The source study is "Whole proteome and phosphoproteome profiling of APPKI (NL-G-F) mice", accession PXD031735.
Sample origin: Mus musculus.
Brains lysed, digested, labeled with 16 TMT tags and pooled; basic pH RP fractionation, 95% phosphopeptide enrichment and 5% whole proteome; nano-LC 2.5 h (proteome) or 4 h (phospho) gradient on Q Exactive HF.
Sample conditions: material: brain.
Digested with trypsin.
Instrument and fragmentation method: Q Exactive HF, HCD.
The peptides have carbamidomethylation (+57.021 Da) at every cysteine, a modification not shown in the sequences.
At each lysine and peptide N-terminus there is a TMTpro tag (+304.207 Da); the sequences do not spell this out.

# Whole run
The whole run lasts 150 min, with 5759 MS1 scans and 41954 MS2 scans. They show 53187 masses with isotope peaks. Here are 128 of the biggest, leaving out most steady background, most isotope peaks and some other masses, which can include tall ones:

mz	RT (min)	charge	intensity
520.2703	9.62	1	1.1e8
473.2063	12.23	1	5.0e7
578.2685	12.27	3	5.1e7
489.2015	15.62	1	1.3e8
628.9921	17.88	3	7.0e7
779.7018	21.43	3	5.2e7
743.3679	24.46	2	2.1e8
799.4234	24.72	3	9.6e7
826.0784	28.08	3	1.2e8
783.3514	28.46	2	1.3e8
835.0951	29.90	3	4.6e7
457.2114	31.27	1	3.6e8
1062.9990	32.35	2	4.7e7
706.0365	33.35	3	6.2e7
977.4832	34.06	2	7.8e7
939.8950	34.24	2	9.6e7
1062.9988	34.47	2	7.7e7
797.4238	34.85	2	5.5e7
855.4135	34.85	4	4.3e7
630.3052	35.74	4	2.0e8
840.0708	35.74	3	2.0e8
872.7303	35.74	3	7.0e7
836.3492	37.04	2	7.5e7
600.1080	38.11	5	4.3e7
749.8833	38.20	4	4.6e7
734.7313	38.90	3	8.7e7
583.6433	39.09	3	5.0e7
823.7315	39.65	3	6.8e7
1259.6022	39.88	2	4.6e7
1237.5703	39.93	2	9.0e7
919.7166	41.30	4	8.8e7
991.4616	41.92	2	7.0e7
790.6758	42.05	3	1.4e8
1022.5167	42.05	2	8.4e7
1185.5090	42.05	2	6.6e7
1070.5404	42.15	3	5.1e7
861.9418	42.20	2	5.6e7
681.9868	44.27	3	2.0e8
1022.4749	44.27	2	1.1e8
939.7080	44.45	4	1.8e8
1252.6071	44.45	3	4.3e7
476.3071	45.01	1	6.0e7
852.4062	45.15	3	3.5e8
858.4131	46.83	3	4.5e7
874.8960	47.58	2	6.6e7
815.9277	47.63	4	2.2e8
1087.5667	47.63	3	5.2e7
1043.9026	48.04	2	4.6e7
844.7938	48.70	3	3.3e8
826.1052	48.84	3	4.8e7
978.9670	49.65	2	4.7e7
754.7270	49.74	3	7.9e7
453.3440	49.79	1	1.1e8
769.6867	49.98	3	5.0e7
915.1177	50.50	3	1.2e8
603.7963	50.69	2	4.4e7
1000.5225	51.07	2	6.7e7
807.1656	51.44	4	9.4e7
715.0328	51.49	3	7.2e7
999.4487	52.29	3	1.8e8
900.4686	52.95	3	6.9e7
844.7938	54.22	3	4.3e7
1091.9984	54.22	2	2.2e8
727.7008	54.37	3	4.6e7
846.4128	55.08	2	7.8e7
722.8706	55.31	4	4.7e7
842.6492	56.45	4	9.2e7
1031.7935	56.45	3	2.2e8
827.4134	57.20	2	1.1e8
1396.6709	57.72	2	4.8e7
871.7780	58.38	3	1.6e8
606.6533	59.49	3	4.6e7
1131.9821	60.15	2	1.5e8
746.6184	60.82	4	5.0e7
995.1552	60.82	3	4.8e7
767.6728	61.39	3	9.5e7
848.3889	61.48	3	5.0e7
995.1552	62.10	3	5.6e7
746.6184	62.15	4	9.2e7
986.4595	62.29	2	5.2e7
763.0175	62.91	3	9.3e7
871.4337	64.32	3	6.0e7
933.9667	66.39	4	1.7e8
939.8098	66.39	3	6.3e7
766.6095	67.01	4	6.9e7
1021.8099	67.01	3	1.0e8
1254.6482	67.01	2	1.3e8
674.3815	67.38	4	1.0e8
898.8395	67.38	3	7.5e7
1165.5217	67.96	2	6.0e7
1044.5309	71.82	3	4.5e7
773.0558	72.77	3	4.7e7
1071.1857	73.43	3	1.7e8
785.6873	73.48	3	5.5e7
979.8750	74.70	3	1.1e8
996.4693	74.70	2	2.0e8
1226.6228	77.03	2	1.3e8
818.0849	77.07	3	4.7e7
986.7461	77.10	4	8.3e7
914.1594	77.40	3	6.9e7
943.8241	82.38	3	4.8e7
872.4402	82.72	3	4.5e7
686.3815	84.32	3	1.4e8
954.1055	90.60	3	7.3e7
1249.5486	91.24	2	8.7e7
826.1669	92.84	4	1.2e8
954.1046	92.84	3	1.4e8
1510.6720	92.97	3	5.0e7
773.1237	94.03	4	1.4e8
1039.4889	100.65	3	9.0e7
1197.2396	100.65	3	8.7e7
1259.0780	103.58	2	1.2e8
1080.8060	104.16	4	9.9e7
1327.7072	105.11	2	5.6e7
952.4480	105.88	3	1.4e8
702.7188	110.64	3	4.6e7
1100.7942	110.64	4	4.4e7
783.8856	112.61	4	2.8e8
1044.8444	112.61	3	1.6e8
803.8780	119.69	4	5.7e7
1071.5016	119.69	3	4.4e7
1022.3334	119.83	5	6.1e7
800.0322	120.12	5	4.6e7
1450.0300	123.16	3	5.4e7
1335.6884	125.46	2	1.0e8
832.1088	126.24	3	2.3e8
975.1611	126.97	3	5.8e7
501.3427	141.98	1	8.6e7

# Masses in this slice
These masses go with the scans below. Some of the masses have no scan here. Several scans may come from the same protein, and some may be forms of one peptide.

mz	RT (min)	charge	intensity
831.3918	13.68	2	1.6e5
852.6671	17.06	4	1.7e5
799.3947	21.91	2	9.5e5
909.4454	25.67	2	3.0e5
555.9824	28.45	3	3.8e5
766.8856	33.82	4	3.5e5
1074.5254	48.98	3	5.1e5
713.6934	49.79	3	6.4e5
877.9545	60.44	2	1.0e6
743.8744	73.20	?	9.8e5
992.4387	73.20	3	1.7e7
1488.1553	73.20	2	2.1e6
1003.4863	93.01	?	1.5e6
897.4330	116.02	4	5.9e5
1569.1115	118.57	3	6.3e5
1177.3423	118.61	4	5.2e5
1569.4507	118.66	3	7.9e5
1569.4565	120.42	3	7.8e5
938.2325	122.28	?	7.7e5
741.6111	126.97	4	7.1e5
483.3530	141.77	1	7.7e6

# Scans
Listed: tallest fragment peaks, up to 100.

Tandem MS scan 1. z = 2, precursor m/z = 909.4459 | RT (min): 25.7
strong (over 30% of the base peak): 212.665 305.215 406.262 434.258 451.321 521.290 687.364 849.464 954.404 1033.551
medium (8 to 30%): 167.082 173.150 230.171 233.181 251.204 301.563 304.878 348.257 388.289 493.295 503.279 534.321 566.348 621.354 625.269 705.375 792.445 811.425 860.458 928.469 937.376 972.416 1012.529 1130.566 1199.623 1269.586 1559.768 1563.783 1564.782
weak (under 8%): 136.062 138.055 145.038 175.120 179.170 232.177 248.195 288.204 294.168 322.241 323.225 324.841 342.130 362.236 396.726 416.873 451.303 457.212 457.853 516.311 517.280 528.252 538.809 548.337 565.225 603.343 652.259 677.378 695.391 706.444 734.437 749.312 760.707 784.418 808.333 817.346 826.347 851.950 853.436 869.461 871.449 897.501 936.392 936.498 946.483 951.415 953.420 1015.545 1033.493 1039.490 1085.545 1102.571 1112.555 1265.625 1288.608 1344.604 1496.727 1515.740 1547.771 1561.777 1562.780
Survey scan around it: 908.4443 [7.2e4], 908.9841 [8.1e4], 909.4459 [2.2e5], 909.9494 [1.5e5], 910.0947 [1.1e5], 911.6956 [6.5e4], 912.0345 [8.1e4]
Shortlist:
1. ESPS(ph)PSGPEDK (99%)
Peak labels: y1 (451.321); y2 (566.348); y3 (695.391); y4 (792.445); y5 (849.464); y6 (936.498); y7 (1033.551); y7++ (517.280); b1 (434.258); b2 (521.290); y2-H2O (548.337); y3-H2O (677.378); y7-H2O (1015.545); y8-H3PO4 (1102.571); y9-H3PO4 (1199.623); b2-H2O (503.279); b4-H3PO4 (687.364); b5-H3PO4 (784.418); b6-H3PO4 (871.449); b6-H2O (951.415); b7-H3PO4 (928.469); b10-H3PO4 (1269.586); a1 (406.262); a2 (493.295); prec-H3PO4++ (860.458); PED internal (342.130); intact tag (305.215)

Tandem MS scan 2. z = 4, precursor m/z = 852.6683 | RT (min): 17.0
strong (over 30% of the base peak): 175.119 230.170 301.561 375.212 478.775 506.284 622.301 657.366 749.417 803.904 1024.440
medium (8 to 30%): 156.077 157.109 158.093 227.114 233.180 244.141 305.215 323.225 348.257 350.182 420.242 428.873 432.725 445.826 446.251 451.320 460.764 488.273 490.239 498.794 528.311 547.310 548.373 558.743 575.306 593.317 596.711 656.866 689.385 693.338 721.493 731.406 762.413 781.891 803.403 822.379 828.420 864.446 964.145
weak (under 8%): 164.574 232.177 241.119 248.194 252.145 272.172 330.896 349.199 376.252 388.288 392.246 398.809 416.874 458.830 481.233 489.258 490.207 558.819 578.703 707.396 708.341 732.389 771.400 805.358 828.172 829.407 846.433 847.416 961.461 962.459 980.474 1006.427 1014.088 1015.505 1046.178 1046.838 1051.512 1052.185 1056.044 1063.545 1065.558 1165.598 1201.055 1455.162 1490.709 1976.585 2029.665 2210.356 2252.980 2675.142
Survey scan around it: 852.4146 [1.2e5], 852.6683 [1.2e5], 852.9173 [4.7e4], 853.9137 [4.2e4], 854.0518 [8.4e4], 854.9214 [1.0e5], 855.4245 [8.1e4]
Shortlist:
1. DSDAESDAGKKES(ph)DDDSRPPHR as its M+1 isotope (90%)
2. DSDAES(ph)DAGKKESDDDSRPPHR as its M+1 isotope (10%)
Peak labels under the best match: y1 (175.119); y4 (506.284); y6 (749.417); y6++ (375.212); y7 (864.446); y7++ (432.725); y8++ (490.239); y14+++ (771.400); b1 (420.242); b3 (622.301); b4 (693.338); b5 (822.379); b7 (1024.440); y1-H2O (157.109); y1-NH3 (158.093); y4-H2O (488.273); y6-H2O (731.406); y6-NH3 (732.389); y7-H2O (846.433); y7-NH3 (847.416); y8-H2O (961.461); y8-H2O++ (481.233); b7-H2O (1006.427); b14-H3PO4++ (1165.598); b19-H2O++ (1490.709); a1 (392.246); SR internal (244.141); intact tag (305.215); y8-H2O 13C (962.459)

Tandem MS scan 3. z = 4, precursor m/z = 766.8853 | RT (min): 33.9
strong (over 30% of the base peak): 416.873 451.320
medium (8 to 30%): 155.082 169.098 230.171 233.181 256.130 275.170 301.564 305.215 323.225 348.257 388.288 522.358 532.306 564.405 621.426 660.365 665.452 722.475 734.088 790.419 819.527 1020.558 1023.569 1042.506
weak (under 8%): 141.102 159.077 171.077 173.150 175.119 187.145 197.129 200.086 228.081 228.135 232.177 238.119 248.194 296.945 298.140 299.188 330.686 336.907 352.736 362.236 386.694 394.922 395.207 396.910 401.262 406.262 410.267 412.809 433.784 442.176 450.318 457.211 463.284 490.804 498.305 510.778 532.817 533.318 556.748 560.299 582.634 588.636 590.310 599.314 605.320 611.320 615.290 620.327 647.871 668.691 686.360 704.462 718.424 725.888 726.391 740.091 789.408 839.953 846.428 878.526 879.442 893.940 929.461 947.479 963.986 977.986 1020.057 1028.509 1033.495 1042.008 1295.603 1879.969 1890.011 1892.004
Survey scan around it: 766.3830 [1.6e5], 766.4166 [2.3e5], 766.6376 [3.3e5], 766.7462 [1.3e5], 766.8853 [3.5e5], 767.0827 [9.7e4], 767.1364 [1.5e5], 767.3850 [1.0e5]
Shortlist:
1. TGS(ph)QEGTSM(ox)EGSRPAAPAEPGTLK as its M+1 isotope (95%)
Peak labels: y1 (451.320); y2 (564.405); y3 (665.452); y4 (722.475); y5 (819.527); y5++ (410.267); b1 (406.262); b2 (463.284); y4-H2O (704.462); y4-H2O++ (352.736); y5-H2O++ (401.262); b3-H3PO4 (532.306); b4-H3PO4 (660.365); b5-H3PO4 (789.408); b6-H3PO4 (846.428); b7-H3PO4 (947.479); PGT-H2O internal (238.119); PGT internal (256.130); PAE internal (298.140); intact tag (305.215); b5-H3PO4 13C (790.419)

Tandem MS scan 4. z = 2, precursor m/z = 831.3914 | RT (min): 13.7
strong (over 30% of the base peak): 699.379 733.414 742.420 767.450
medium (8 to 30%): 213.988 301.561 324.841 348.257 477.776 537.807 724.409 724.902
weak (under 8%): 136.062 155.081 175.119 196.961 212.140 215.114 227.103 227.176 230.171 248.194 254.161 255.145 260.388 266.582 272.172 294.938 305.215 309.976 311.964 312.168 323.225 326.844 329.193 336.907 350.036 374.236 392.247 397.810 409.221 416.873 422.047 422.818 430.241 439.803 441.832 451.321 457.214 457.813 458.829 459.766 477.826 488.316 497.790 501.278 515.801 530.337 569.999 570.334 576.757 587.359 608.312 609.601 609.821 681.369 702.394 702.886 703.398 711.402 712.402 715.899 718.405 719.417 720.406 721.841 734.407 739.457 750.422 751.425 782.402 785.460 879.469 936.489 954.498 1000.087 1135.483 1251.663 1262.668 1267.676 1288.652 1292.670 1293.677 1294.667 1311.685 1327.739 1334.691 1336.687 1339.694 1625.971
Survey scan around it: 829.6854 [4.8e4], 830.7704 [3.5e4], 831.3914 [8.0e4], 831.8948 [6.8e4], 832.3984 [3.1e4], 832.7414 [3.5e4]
Shortlist:
1. S(ph)RGPT(ph)PTATGPR (75%)
2. S(ph)RGPTPT(ph)ATGPR (15%)
Peak labels under the best match: y1 (175.119); y2 (272.172); y3 (329.193); y4 (430.241); y5 (501.278); y7 (699.379); y2-H2O (254.161); y2-NH3 (255.145); y3-NH3 (312.168); y7-H2O (681.369); y9-H3PO4 (879.469); y10-H3PO4 (936.489); b2-H3PO4 (530.337); b3-H3PO4 (587.359); intact tag (305.215)

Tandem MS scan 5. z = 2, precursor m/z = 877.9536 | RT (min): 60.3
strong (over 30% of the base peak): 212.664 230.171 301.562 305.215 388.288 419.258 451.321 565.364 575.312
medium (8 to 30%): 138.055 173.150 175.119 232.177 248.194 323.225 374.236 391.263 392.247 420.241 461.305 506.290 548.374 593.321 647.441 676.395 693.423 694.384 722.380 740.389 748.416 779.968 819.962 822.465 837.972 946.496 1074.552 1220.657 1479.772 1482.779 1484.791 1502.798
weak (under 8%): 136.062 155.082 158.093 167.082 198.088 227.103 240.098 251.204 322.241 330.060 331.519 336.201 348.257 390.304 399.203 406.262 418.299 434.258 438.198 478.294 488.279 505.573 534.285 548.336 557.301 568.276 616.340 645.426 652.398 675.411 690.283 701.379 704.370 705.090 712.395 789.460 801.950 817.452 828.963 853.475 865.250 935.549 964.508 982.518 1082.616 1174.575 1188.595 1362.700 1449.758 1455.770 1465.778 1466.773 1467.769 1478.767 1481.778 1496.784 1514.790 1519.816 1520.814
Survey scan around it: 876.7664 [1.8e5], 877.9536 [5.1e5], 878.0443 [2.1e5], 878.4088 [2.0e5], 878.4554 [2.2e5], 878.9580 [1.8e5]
Shortlist:
1. NSS(ph)FLEQNK (98%)
Peak labels: y1 (451.321); y2 (565.364); y3 (693.423); y4 (822.465); y5 (935.549); y6 (1082.616); b1 (419.258); b2 (506.290); y2-NH3 (548.336); y3-H2O (675.411); y3-NH3 (676.395); b2-H2O (488.279); b3-H3PO4 (575.312); b4-H3PO4 (722.380); b6-H3PO4 (964.508); a1 (391.263); a2 (478.294); prec-H3PO4++ (828.963); intact tag (305.215)

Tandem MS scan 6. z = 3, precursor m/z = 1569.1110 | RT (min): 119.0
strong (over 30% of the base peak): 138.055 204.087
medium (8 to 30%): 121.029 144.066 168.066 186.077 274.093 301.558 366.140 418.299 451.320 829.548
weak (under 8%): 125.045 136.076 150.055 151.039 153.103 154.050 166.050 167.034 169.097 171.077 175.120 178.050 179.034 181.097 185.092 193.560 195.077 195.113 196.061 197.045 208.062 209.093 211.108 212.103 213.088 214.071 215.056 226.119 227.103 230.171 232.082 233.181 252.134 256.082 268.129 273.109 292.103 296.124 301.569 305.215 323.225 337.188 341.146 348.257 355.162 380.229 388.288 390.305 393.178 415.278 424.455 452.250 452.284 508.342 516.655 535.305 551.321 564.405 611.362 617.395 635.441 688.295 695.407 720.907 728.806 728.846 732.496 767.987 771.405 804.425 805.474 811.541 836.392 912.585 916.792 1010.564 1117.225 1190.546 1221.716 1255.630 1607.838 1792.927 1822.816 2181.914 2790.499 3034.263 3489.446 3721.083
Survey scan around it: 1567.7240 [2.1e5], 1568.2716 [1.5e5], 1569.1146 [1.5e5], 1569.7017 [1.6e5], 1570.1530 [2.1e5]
Shortlist:
1. IPQEPRPSPEGDPS(ph)PPPPPTPM(ox)SALVPDTPPDT(ph)PPALK as its M+1 isotope (25%)
2. IPQEPRPSPEGDPSPPPPPTPM(ox)SALVPDT(ph)PPDT(ph)PPALK as its M+1 isotope (15%)
3. IPQEPRPSPEGDPSPPPPPT(ph)PM(ox)SALVPDTPPDT(ph)PPALK as its M+1 isotope (15%)
4. IPQEPRPSPEGDPSPPPPPTPM(ox)S(ph)ALVPDTPPDT(ph)PPALK as its M+1 isotope (5%)
Peak labels under the best match: y1 (451.320); y2 (564.405); y3 (635.441); y4 (732.496); y5 (829.548); y5++ (415.278); y6 (1010.564); b1 (418.299); b12 (1607.838); b12++ (804.425); y6-H3PO4 (912.585); y9-H3PO4 (1221.716); y9-H3PO4++ (611.362); a1 (390.305); intact tag (305.215)

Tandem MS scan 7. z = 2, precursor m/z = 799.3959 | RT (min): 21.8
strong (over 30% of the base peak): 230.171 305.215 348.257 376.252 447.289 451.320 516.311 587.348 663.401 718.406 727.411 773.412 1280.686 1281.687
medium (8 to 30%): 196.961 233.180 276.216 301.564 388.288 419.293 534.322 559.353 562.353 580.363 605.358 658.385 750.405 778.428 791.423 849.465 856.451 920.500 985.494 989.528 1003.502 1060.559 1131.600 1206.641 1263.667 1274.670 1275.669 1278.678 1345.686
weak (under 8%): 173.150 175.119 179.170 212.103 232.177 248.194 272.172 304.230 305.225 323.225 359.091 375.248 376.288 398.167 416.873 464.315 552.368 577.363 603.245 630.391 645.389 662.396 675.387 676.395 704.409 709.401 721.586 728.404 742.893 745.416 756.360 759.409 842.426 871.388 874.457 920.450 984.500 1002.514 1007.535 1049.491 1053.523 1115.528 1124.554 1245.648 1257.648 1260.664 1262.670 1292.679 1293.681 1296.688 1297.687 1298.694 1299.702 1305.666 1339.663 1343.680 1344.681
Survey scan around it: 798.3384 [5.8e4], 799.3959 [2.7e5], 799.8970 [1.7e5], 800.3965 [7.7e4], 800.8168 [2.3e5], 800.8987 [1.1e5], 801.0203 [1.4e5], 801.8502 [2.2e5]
Shortlist:
1. AAS(ph)AADM(ox)EK (99%)
Peak labels: y1 (451.320); y2 (580.363); y4 (842.426); y6 (984.500); b1 (376.252); b2 (447.289); b5 (756.360); b6 (871.388); y2-H2O (562.353); y3-CH4SO (663.401); y4-CH4SO (778.428); y5-CH4SO (849.465); y6-CH4SO (920.500); y7-H3PO4 (1053.523); y8-H3PO4 (1124.554); b3-H3PO4 (516.311); b4-H3PO4 (587.348); b5-H3PO4 (658.385); b6-H3PO4 (773.412); b7-H3PO4 (920.450); b8-H3PO4 (1049.491); a1 (348.257); a2 (419.293); prec-H3PO4++ (750.405); intact tag (305.215)

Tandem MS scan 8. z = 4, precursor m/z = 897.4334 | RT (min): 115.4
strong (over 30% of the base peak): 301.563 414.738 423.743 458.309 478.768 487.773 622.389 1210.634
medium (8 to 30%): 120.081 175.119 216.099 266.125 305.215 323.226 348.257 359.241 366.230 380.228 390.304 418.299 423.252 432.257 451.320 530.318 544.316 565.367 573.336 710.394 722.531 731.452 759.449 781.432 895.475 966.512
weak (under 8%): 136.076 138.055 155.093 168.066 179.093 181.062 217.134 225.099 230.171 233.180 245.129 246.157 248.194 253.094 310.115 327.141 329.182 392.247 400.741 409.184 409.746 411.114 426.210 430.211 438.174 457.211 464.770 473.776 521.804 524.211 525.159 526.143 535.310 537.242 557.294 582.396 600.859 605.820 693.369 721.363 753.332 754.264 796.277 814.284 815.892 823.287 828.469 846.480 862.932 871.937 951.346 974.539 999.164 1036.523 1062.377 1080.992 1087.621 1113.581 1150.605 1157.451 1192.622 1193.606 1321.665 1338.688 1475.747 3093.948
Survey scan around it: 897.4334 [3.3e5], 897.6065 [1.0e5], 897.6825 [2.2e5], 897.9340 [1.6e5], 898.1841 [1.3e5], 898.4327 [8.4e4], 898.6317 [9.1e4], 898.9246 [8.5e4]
Shortlist:
1. LFGHSQLLQS(ph)DDDVGDHQPFANAHDVLAR (99%)
Peak labels: y1 (175.119); y2 (246.157); y3 (359.241); y4 (458.309); y5 (573.336); y6 (710.394); y7 (781.432); y8 (895.475); y9 (966.512); y10 (1113.581); y10++ (557.294); y11 (1210.634); y11++ (605.820); y12 (1338.688); y13 (1475.747); b1 (418.299); b2 (565.367); b3 (622.389); b4 (759.449); b4++ (380.228); b5 (846.480); b5++ (423.743); b6 (974.539); b6++ (487.773); b7 (1087.621); b7++ (544.316); b8++ (600.859); y6-NH3 (693.369); y11-H2O (1192.622); y11-NH3 (1193.606); y12-NH3 (1321.665); y15-NH3++ (815.892); y20-H3PO4++ (1080.992); b5-H2O (828.469); b5-H2O++ (414.738); b6-H2O++ (478.768); b7-H2O++ (535.310); b13-H3PO4++ (871.937); a1 (390.304); a4 (731.452); SQ internal (216.099); PF-CO internal (217.134); HS internal (225.099); PF internal (245.129); DH internal (253.094); HQ internal (266.125); GDH internal (310.115); SQL internal (329.182); VGDH internal (409.184); PFAN internal (430.211); GDHQ internal (438.174); F immonium (120.081); intact tag (305.215)

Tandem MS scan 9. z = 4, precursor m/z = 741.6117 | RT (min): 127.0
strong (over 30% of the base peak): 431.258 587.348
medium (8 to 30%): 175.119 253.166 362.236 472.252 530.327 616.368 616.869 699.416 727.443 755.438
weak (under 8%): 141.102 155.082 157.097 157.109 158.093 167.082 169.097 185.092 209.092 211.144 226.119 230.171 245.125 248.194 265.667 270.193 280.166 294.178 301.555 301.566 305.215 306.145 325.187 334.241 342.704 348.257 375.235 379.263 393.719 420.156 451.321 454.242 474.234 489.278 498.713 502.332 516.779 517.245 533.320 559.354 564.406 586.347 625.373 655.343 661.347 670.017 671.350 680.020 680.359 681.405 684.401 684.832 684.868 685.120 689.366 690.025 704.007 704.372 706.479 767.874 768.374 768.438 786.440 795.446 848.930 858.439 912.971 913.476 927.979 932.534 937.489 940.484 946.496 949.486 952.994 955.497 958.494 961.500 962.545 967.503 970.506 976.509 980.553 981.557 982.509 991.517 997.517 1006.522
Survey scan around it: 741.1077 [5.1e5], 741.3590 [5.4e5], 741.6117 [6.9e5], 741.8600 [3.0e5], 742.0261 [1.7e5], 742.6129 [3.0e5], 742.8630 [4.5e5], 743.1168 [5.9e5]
Shortlist: unidentified

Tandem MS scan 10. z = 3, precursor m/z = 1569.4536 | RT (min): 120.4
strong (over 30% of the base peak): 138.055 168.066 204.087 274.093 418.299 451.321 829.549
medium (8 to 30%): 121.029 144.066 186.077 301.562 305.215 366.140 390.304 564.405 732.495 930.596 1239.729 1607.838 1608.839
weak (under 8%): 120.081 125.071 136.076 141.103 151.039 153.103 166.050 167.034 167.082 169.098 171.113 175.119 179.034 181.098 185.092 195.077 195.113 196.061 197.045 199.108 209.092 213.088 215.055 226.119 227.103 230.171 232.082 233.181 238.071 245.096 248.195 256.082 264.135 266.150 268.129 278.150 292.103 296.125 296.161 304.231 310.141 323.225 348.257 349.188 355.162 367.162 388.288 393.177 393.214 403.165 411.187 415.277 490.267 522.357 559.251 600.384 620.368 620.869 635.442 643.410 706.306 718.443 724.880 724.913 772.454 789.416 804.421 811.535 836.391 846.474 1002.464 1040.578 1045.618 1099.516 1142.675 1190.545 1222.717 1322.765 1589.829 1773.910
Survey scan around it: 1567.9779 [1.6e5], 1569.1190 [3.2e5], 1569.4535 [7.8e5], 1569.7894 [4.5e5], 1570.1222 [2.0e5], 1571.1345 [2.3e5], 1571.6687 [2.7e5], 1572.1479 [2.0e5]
Shortlist:
1. IPQEPRPSPEGDPS(ph)PPPPPTPM(ox)SALVPDT(ph)PPDTPPALK as its M+2 isotope (65%)
2. IPQEPRPSPEGDPSPPPPPT(ph)PM(ox)SALVPDT(ph)PPDTPPALK as its M+2 isotope (15%)
3. IPQEPRPSPEGDPSPPPPPTPM(ox)S(ph)ALVPDT(ph)PPDTPPALK as its M+2 isotope (5%)
Peak labels under the best match: y1 (451.321); y2 (564.405); y3 (635.442); y4 (732.495); y5 (829.549); y5++ (415.277); y6 (930.596); y7 (1045.618); y8 (1142.675); y9 (1239.729); y9++ (620.368); b1 (418.299); b3 (643.410); b4 (772.454); b12 (1607.838); b12++ (804.421); y10-H3PO4 (1322.765); b12-H2O (1589.829); b14-H3PO4 (1773.910); a1 (390.304); PPA internal (266.150); PPT-H2O internal (278.150); PPT internal (296.161); PPD internal (310.141); PQE internal (355.162); PPPT internal (393.214); PM(ox)SA internal (403.165); PSPE internal (411.187); PPPPT internal (490.267); intact tag (305.215); y9++ 13C (620.869); b12 13C (1608.839)

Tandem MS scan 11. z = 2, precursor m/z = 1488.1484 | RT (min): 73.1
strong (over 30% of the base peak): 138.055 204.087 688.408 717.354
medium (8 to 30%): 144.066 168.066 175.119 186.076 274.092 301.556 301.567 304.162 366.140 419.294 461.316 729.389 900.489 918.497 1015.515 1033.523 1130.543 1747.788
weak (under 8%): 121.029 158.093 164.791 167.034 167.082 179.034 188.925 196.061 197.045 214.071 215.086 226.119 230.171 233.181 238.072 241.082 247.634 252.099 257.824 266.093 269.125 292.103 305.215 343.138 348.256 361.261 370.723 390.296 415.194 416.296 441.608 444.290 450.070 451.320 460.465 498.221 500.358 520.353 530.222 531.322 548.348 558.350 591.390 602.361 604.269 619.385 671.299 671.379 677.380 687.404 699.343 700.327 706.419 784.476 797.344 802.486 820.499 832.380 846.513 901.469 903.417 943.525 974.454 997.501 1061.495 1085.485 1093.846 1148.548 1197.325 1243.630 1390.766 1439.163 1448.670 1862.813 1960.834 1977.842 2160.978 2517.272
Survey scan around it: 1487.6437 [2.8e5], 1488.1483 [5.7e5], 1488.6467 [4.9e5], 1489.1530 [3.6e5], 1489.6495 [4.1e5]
Shortlist:
1. RSAS(ph)PDDDLGSSNWEAADLGNEER (98%)
Peak labels: y1 (175.119); y2 (304.162); y5 (604.269); y6 (717.354); y7 (832.380); y8 (903.417); y9 (974.454); y16 (1747.788); y17 (1862.813); y18 (1977.842); b1 (461.316); b2 (548.348); b3 (619.385); y1-NH3 (158.093); y3-H2O (415.194); y4-NH3 (530.222); y6-H2O (699.343); y6-NH3 (700.327); y10-H2O (1085.485); y18-NH3 (1960.834); b2-NH3 (531.322); b3-NH3 (602.361); b4-H3PO4 (688.408); b6-H3PO4 (900.489); b7-H3PO4 (1015.515); b8-H3PO4 (1130.543); b9-H3PO4 (1243.630); b18-H3PO4 (2160.978); a2 (520.353); a3 (591.390); prec-H3PO4++ (1439.163); intact tag (305.215)

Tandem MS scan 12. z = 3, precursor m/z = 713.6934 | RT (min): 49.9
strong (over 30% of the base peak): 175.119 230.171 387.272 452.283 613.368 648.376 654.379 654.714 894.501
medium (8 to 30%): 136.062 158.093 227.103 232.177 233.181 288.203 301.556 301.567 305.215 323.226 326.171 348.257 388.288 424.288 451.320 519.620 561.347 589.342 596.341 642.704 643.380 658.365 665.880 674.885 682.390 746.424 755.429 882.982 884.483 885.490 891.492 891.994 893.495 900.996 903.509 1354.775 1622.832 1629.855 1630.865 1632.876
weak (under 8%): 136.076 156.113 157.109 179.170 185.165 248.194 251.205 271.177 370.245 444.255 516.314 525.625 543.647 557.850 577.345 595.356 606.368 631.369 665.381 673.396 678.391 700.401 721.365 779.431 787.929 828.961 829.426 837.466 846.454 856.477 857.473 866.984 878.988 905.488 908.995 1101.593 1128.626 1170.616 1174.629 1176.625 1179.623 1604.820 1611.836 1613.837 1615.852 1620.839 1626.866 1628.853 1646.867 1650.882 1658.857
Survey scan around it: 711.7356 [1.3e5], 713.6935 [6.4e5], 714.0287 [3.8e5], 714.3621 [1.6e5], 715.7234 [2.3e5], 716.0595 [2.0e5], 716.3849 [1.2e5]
Shortlist:
1. FHS(ph)GNKS(ph)PEVLR (99%)
Peak labels: y1 (175.119); y2 (288.203); y3 (387.272); y4 (516.314); y5 (613.368); b1 (452.283); b2 (589.342); y1-H2O (157.109); y1-NH3 (158.093); y2-NH3 (271.177); y3-NH3 (370.245); y5-H2O (595.356); y5-NH3 (596.341); y6-H3PO4 (682.390); y7-H3PO4++ (557.850); y9-H3PO4++ (643.380); b3-H3PO4 (658.365); b5-H3PO4 (829.426); b6-H3PO4++ (631.369); a1 (424.288); a2 (561.347); PEV internal (326.171); intact tag (305.215)

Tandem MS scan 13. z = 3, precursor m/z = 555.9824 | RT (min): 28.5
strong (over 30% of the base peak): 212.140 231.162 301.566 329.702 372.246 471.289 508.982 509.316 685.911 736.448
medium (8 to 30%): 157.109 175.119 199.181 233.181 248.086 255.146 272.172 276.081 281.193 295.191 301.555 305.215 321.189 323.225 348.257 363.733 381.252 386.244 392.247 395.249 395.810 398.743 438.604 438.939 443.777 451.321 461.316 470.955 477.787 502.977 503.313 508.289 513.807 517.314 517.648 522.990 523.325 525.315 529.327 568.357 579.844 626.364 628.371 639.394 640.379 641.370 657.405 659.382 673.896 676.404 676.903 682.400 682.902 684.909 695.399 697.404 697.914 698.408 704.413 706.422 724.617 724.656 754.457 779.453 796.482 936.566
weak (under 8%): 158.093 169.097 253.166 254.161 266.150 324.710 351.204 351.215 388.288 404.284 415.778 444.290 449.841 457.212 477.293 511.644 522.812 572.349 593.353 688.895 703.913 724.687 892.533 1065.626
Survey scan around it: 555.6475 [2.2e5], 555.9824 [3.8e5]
Shortlist:
1. RQS(ph)LPASIRPR as its M+1 isotope (99%)
Peak labels: y1 (175.119); y2 (272.172); y7 (796.482); y7++ (398.743); b1 (461.316); b1++ (231.162); b2++ (295.191); y1-H2O (157.109); y1-NH3 (158.093); y2-H2O (254.161); y2-NH3 (255.146); y6-NH3 (682.400); y7-NH3 (779.453); y8-NH3 (892.533); b2-NH3 (572.349); b3-H3PO4++ (329.702); b4-H3PO4++ (386.244); b7-H3PO4++ (513.807); prec-H3PO4+++ (522.990); PASIR internal (525.315); intact tag (305.215); prec-H3PO4+++ 13C (523.325)

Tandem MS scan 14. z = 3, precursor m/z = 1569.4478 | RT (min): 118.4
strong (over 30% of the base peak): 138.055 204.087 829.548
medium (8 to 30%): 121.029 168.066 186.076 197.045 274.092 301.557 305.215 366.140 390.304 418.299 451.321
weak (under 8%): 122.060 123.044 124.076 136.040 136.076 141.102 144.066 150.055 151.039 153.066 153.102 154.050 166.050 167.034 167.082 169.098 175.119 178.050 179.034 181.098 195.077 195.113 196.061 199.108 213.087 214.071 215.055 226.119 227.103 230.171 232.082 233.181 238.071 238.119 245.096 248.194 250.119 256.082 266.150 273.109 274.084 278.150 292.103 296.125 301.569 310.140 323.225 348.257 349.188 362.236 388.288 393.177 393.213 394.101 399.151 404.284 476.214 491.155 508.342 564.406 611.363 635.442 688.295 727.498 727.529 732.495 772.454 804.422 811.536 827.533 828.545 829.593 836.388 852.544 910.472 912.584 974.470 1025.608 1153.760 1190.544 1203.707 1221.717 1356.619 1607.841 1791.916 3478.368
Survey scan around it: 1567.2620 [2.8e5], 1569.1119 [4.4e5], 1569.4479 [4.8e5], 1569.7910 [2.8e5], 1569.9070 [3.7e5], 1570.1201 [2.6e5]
Shortlist:
1. IPQEPRPSPEGDPSPPPPPTPM(ox)SALVPDT(ph)PPDT(ph)PPALK as its M+2 isotope (45%)
2. IPQEPRPSPEGDPSPPPPPT(ph)PM(ox)SALVPDTPPDT(ph)PPALK as its M+2 isotope (30%)
3. IPQEPRPSPEGDPSPPPPPTPM(ox)S(ph)ALVPDTPPDT(ph)PPALK as its M+2 isotope (10%)
4. IPQEPRPSPEGDPS(ph)PPPPPTPM(ox)SALVPDTPPDT(ph)PPALK as its M+2 isotope (5%)
Peak labels under the best match: y1 (451.321); y2 (564.406); y3 (635.442); y4 (732.495); y5 (829.548); b1 (418.299); b4 (772.454); b6 (1025.608); b12 (1607.841); b12++ (804.422); b14 (1791.916); y6-H3PO4 (912.584); y9-H3PO4 (1221.717); y9-H3PO4++ (611.363); a1 (390.304); PPA internal (266.150); PPD internal (310.140); PPPT internal (393.213); PDT(ph) internal (394.101); PEGD internal (399.151); PDT(ph)P internal (491.155); intact tag (305.215)

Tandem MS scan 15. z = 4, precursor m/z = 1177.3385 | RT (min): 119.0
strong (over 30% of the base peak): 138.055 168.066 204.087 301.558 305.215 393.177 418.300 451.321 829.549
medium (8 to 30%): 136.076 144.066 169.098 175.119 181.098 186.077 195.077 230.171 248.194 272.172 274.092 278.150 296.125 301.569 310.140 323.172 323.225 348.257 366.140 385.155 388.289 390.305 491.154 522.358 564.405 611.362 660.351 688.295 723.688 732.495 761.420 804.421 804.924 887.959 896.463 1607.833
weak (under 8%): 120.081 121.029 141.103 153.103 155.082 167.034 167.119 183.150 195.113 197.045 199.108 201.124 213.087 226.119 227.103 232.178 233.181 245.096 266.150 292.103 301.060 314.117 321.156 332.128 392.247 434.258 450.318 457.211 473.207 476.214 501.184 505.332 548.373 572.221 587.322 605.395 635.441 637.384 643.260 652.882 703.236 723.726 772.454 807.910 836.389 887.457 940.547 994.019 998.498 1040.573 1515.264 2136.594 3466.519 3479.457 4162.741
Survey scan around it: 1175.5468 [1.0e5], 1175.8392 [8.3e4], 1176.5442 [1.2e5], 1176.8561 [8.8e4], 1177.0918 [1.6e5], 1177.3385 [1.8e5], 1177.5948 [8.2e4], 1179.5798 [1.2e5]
Shortlist:
1. IPQEPRPSPEGDPSPPPPPTPM(ox)SALVPDT(ph)PPDT(ph)PPALK as its M+2 isotope (70%)
2. IPQEPRPSPEGDPS(ph)PPPPPTPM(ox)SALVPDTPPDT(ph)PPALK as its M+2 isotope (10%)
3. IPQEPRPSPEGDPSPPPPPT(ph)PM(ox)SALVPDTPPDT(ph)PPALK as its M+2 isotope (5%)
Peak labels under the best match: y1 (451.321); y2 (564.405); y3 (635.441); y4 (732.495); y5 (829.549); y9++ (660.351); y15++ (998.498); b1 (418.300); b4 (772.454); b12 (1607.833); b12++ (804.421); b14++ (896.463); y9-H3PO4++ (611.362); y12-H3PO4++ (807.910); b14-H2O++ (887.457); b14-NH3++ (887.959); a1 (390.305); PPA internal (266.150); PPD internal (310.140); PM(ox)S-H2O internal (314.117); PM(ox)S internal (332.128); PDT(ph)P internal (491.154); PPPPPT internal (587.322); PDT(ph)PPD internal (703.236); intact tag (305.215); b12++ 13C (804.924)

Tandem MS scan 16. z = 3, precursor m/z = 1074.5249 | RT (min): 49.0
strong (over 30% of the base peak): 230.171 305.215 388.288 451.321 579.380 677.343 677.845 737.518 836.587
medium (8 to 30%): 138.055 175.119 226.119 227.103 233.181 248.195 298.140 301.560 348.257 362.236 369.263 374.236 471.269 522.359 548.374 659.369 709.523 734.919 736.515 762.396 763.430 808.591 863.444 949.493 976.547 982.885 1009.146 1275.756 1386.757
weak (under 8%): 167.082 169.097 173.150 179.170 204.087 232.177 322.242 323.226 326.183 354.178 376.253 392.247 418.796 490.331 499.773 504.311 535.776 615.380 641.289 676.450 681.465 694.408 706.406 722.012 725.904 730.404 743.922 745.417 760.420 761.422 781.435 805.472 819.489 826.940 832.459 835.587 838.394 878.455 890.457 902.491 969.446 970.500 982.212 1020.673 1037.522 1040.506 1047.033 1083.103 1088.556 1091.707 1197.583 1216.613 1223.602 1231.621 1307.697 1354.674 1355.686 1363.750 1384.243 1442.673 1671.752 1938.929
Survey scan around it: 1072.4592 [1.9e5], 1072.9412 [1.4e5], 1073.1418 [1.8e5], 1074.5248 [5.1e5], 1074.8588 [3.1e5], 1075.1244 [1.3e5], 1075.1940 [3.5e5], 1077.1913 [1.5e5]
Shortlist:
1. KVPSAS(ph)DS(ph)DSKADS(ph)DGAK (70%)
2. KVPSAS(ph)DS(ph)DS(ph)KADSDGAK (15%)
Peak labels under the best match: y1 (451.321); y2 (522.359); y3 (579.380); y4 (694.408); b1 (737.518); b1++ (369.263); b2 (836.587); b2++ (418.796); b4 (1020.673); b5 (1091.707); y5-H3PO4 (763.430); y6-H3PO4 (878.455); y7-H3PO4 (949.493); y9-H3PO4++ (734.919); b7-H3PO4 (1275.756); a1 (709.523); a2 (808.591); DSKA internal (706.406); intact tag (305.215)

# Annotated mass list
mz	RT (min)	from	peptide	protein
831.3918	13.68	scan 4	S(ph)RGPT(ph)PTATGPR (site uncertain)	Map7d1
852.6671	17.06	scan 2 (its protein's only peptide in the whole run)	DSDAESDAGKKES(ph)DDDSRPPHR as its M+1 isotope (site uncertain)	Mtcl3 (rests on one peptide)
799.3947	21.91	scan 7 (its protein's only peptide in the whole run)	AAS(ph)AADM(ox)EK	Begain (rests on one peptide)
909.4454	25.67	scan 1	ESPS(ph)PSGPEDK	Map7d1
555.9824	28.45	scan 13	RQS(ph)LPASIRPR as its M+1 isotope	Map7d1
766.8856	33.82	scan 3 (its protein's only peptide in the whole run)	TGS(ph)QEGTSM(ox)EGSRPAAPAEPGTLK as its M+1 isotope	Hid1 (rests on one peptide)
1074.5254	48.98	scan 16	KVPSAS(ph)DS(ph)DSKADS(ph)DGAK (site uncertain)	Hdgfl2
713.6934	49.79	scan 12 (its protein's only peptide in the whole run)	FHS(ph)GNKS(ph)PEVLR	Clcc1 (rests on one peptide)
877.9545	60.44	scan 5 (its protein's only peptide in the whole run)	NSS(ph)FLEQNK	Map4 (or a close relative) (rests on one peptide)
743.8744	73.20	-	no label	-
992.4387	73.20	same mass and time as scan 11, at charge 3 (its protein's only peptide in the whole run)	RSAS(ph)PDDDLGSSNWEAADLGNEER	Smap (rests on one peptide)
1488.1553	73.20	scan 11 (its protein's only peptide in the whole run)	RSAS(ph)PDDDLGSSNWEAADLGNEER	Smap (rests on one peptide)
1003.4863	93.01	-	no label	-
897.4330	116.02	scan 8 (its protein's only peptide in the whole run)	LFGHSQLLQS(ph)DDDVGDHQPFANAHDVLAR	Tmem9b (rests on one peptide)
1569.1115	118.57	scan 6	IPQEPRPSPEGDPS(ph)PPPPPTPM(ox)SALVPDTPPDT(ph)PPALK as its M+1 isotope (only a guess)	Map7d1, if the peptide is right
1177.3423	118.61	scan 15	IPQEPRPSPEGDPSPPPPPTPM(ox)SALVPDT(ph)PPDT(ph)PPALK as its M+2 isotope (site uncertain)	Map7d1
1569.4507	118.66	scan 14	IPQEPRPSPEGDPSPPPPPTPM(ox)SALVPDT(ph)PPDT(ph)PPALK as its M+2 isotope (site uncertain)	Map7d1
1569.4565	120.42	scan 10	IPQEPRPSPEGDPS(ph)PPPPPTPM(ox)SALVPDT(ph)PPDTPPALK as its M+2 isotope (site uncertain)	Map7d1
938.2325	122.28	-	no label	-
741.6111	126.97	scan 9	no label	-
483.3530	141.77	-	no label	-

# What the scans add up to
- Scans 1, 4, 10, 13, 14 and 15: 4 peptides of MAP7 domain-containing protein 1 (Map7d1, A2AJI0). These scans cover residues 21-58, 95-106, 442-452 and 516-526 of its 846 residues. Scan 6 may belong here too.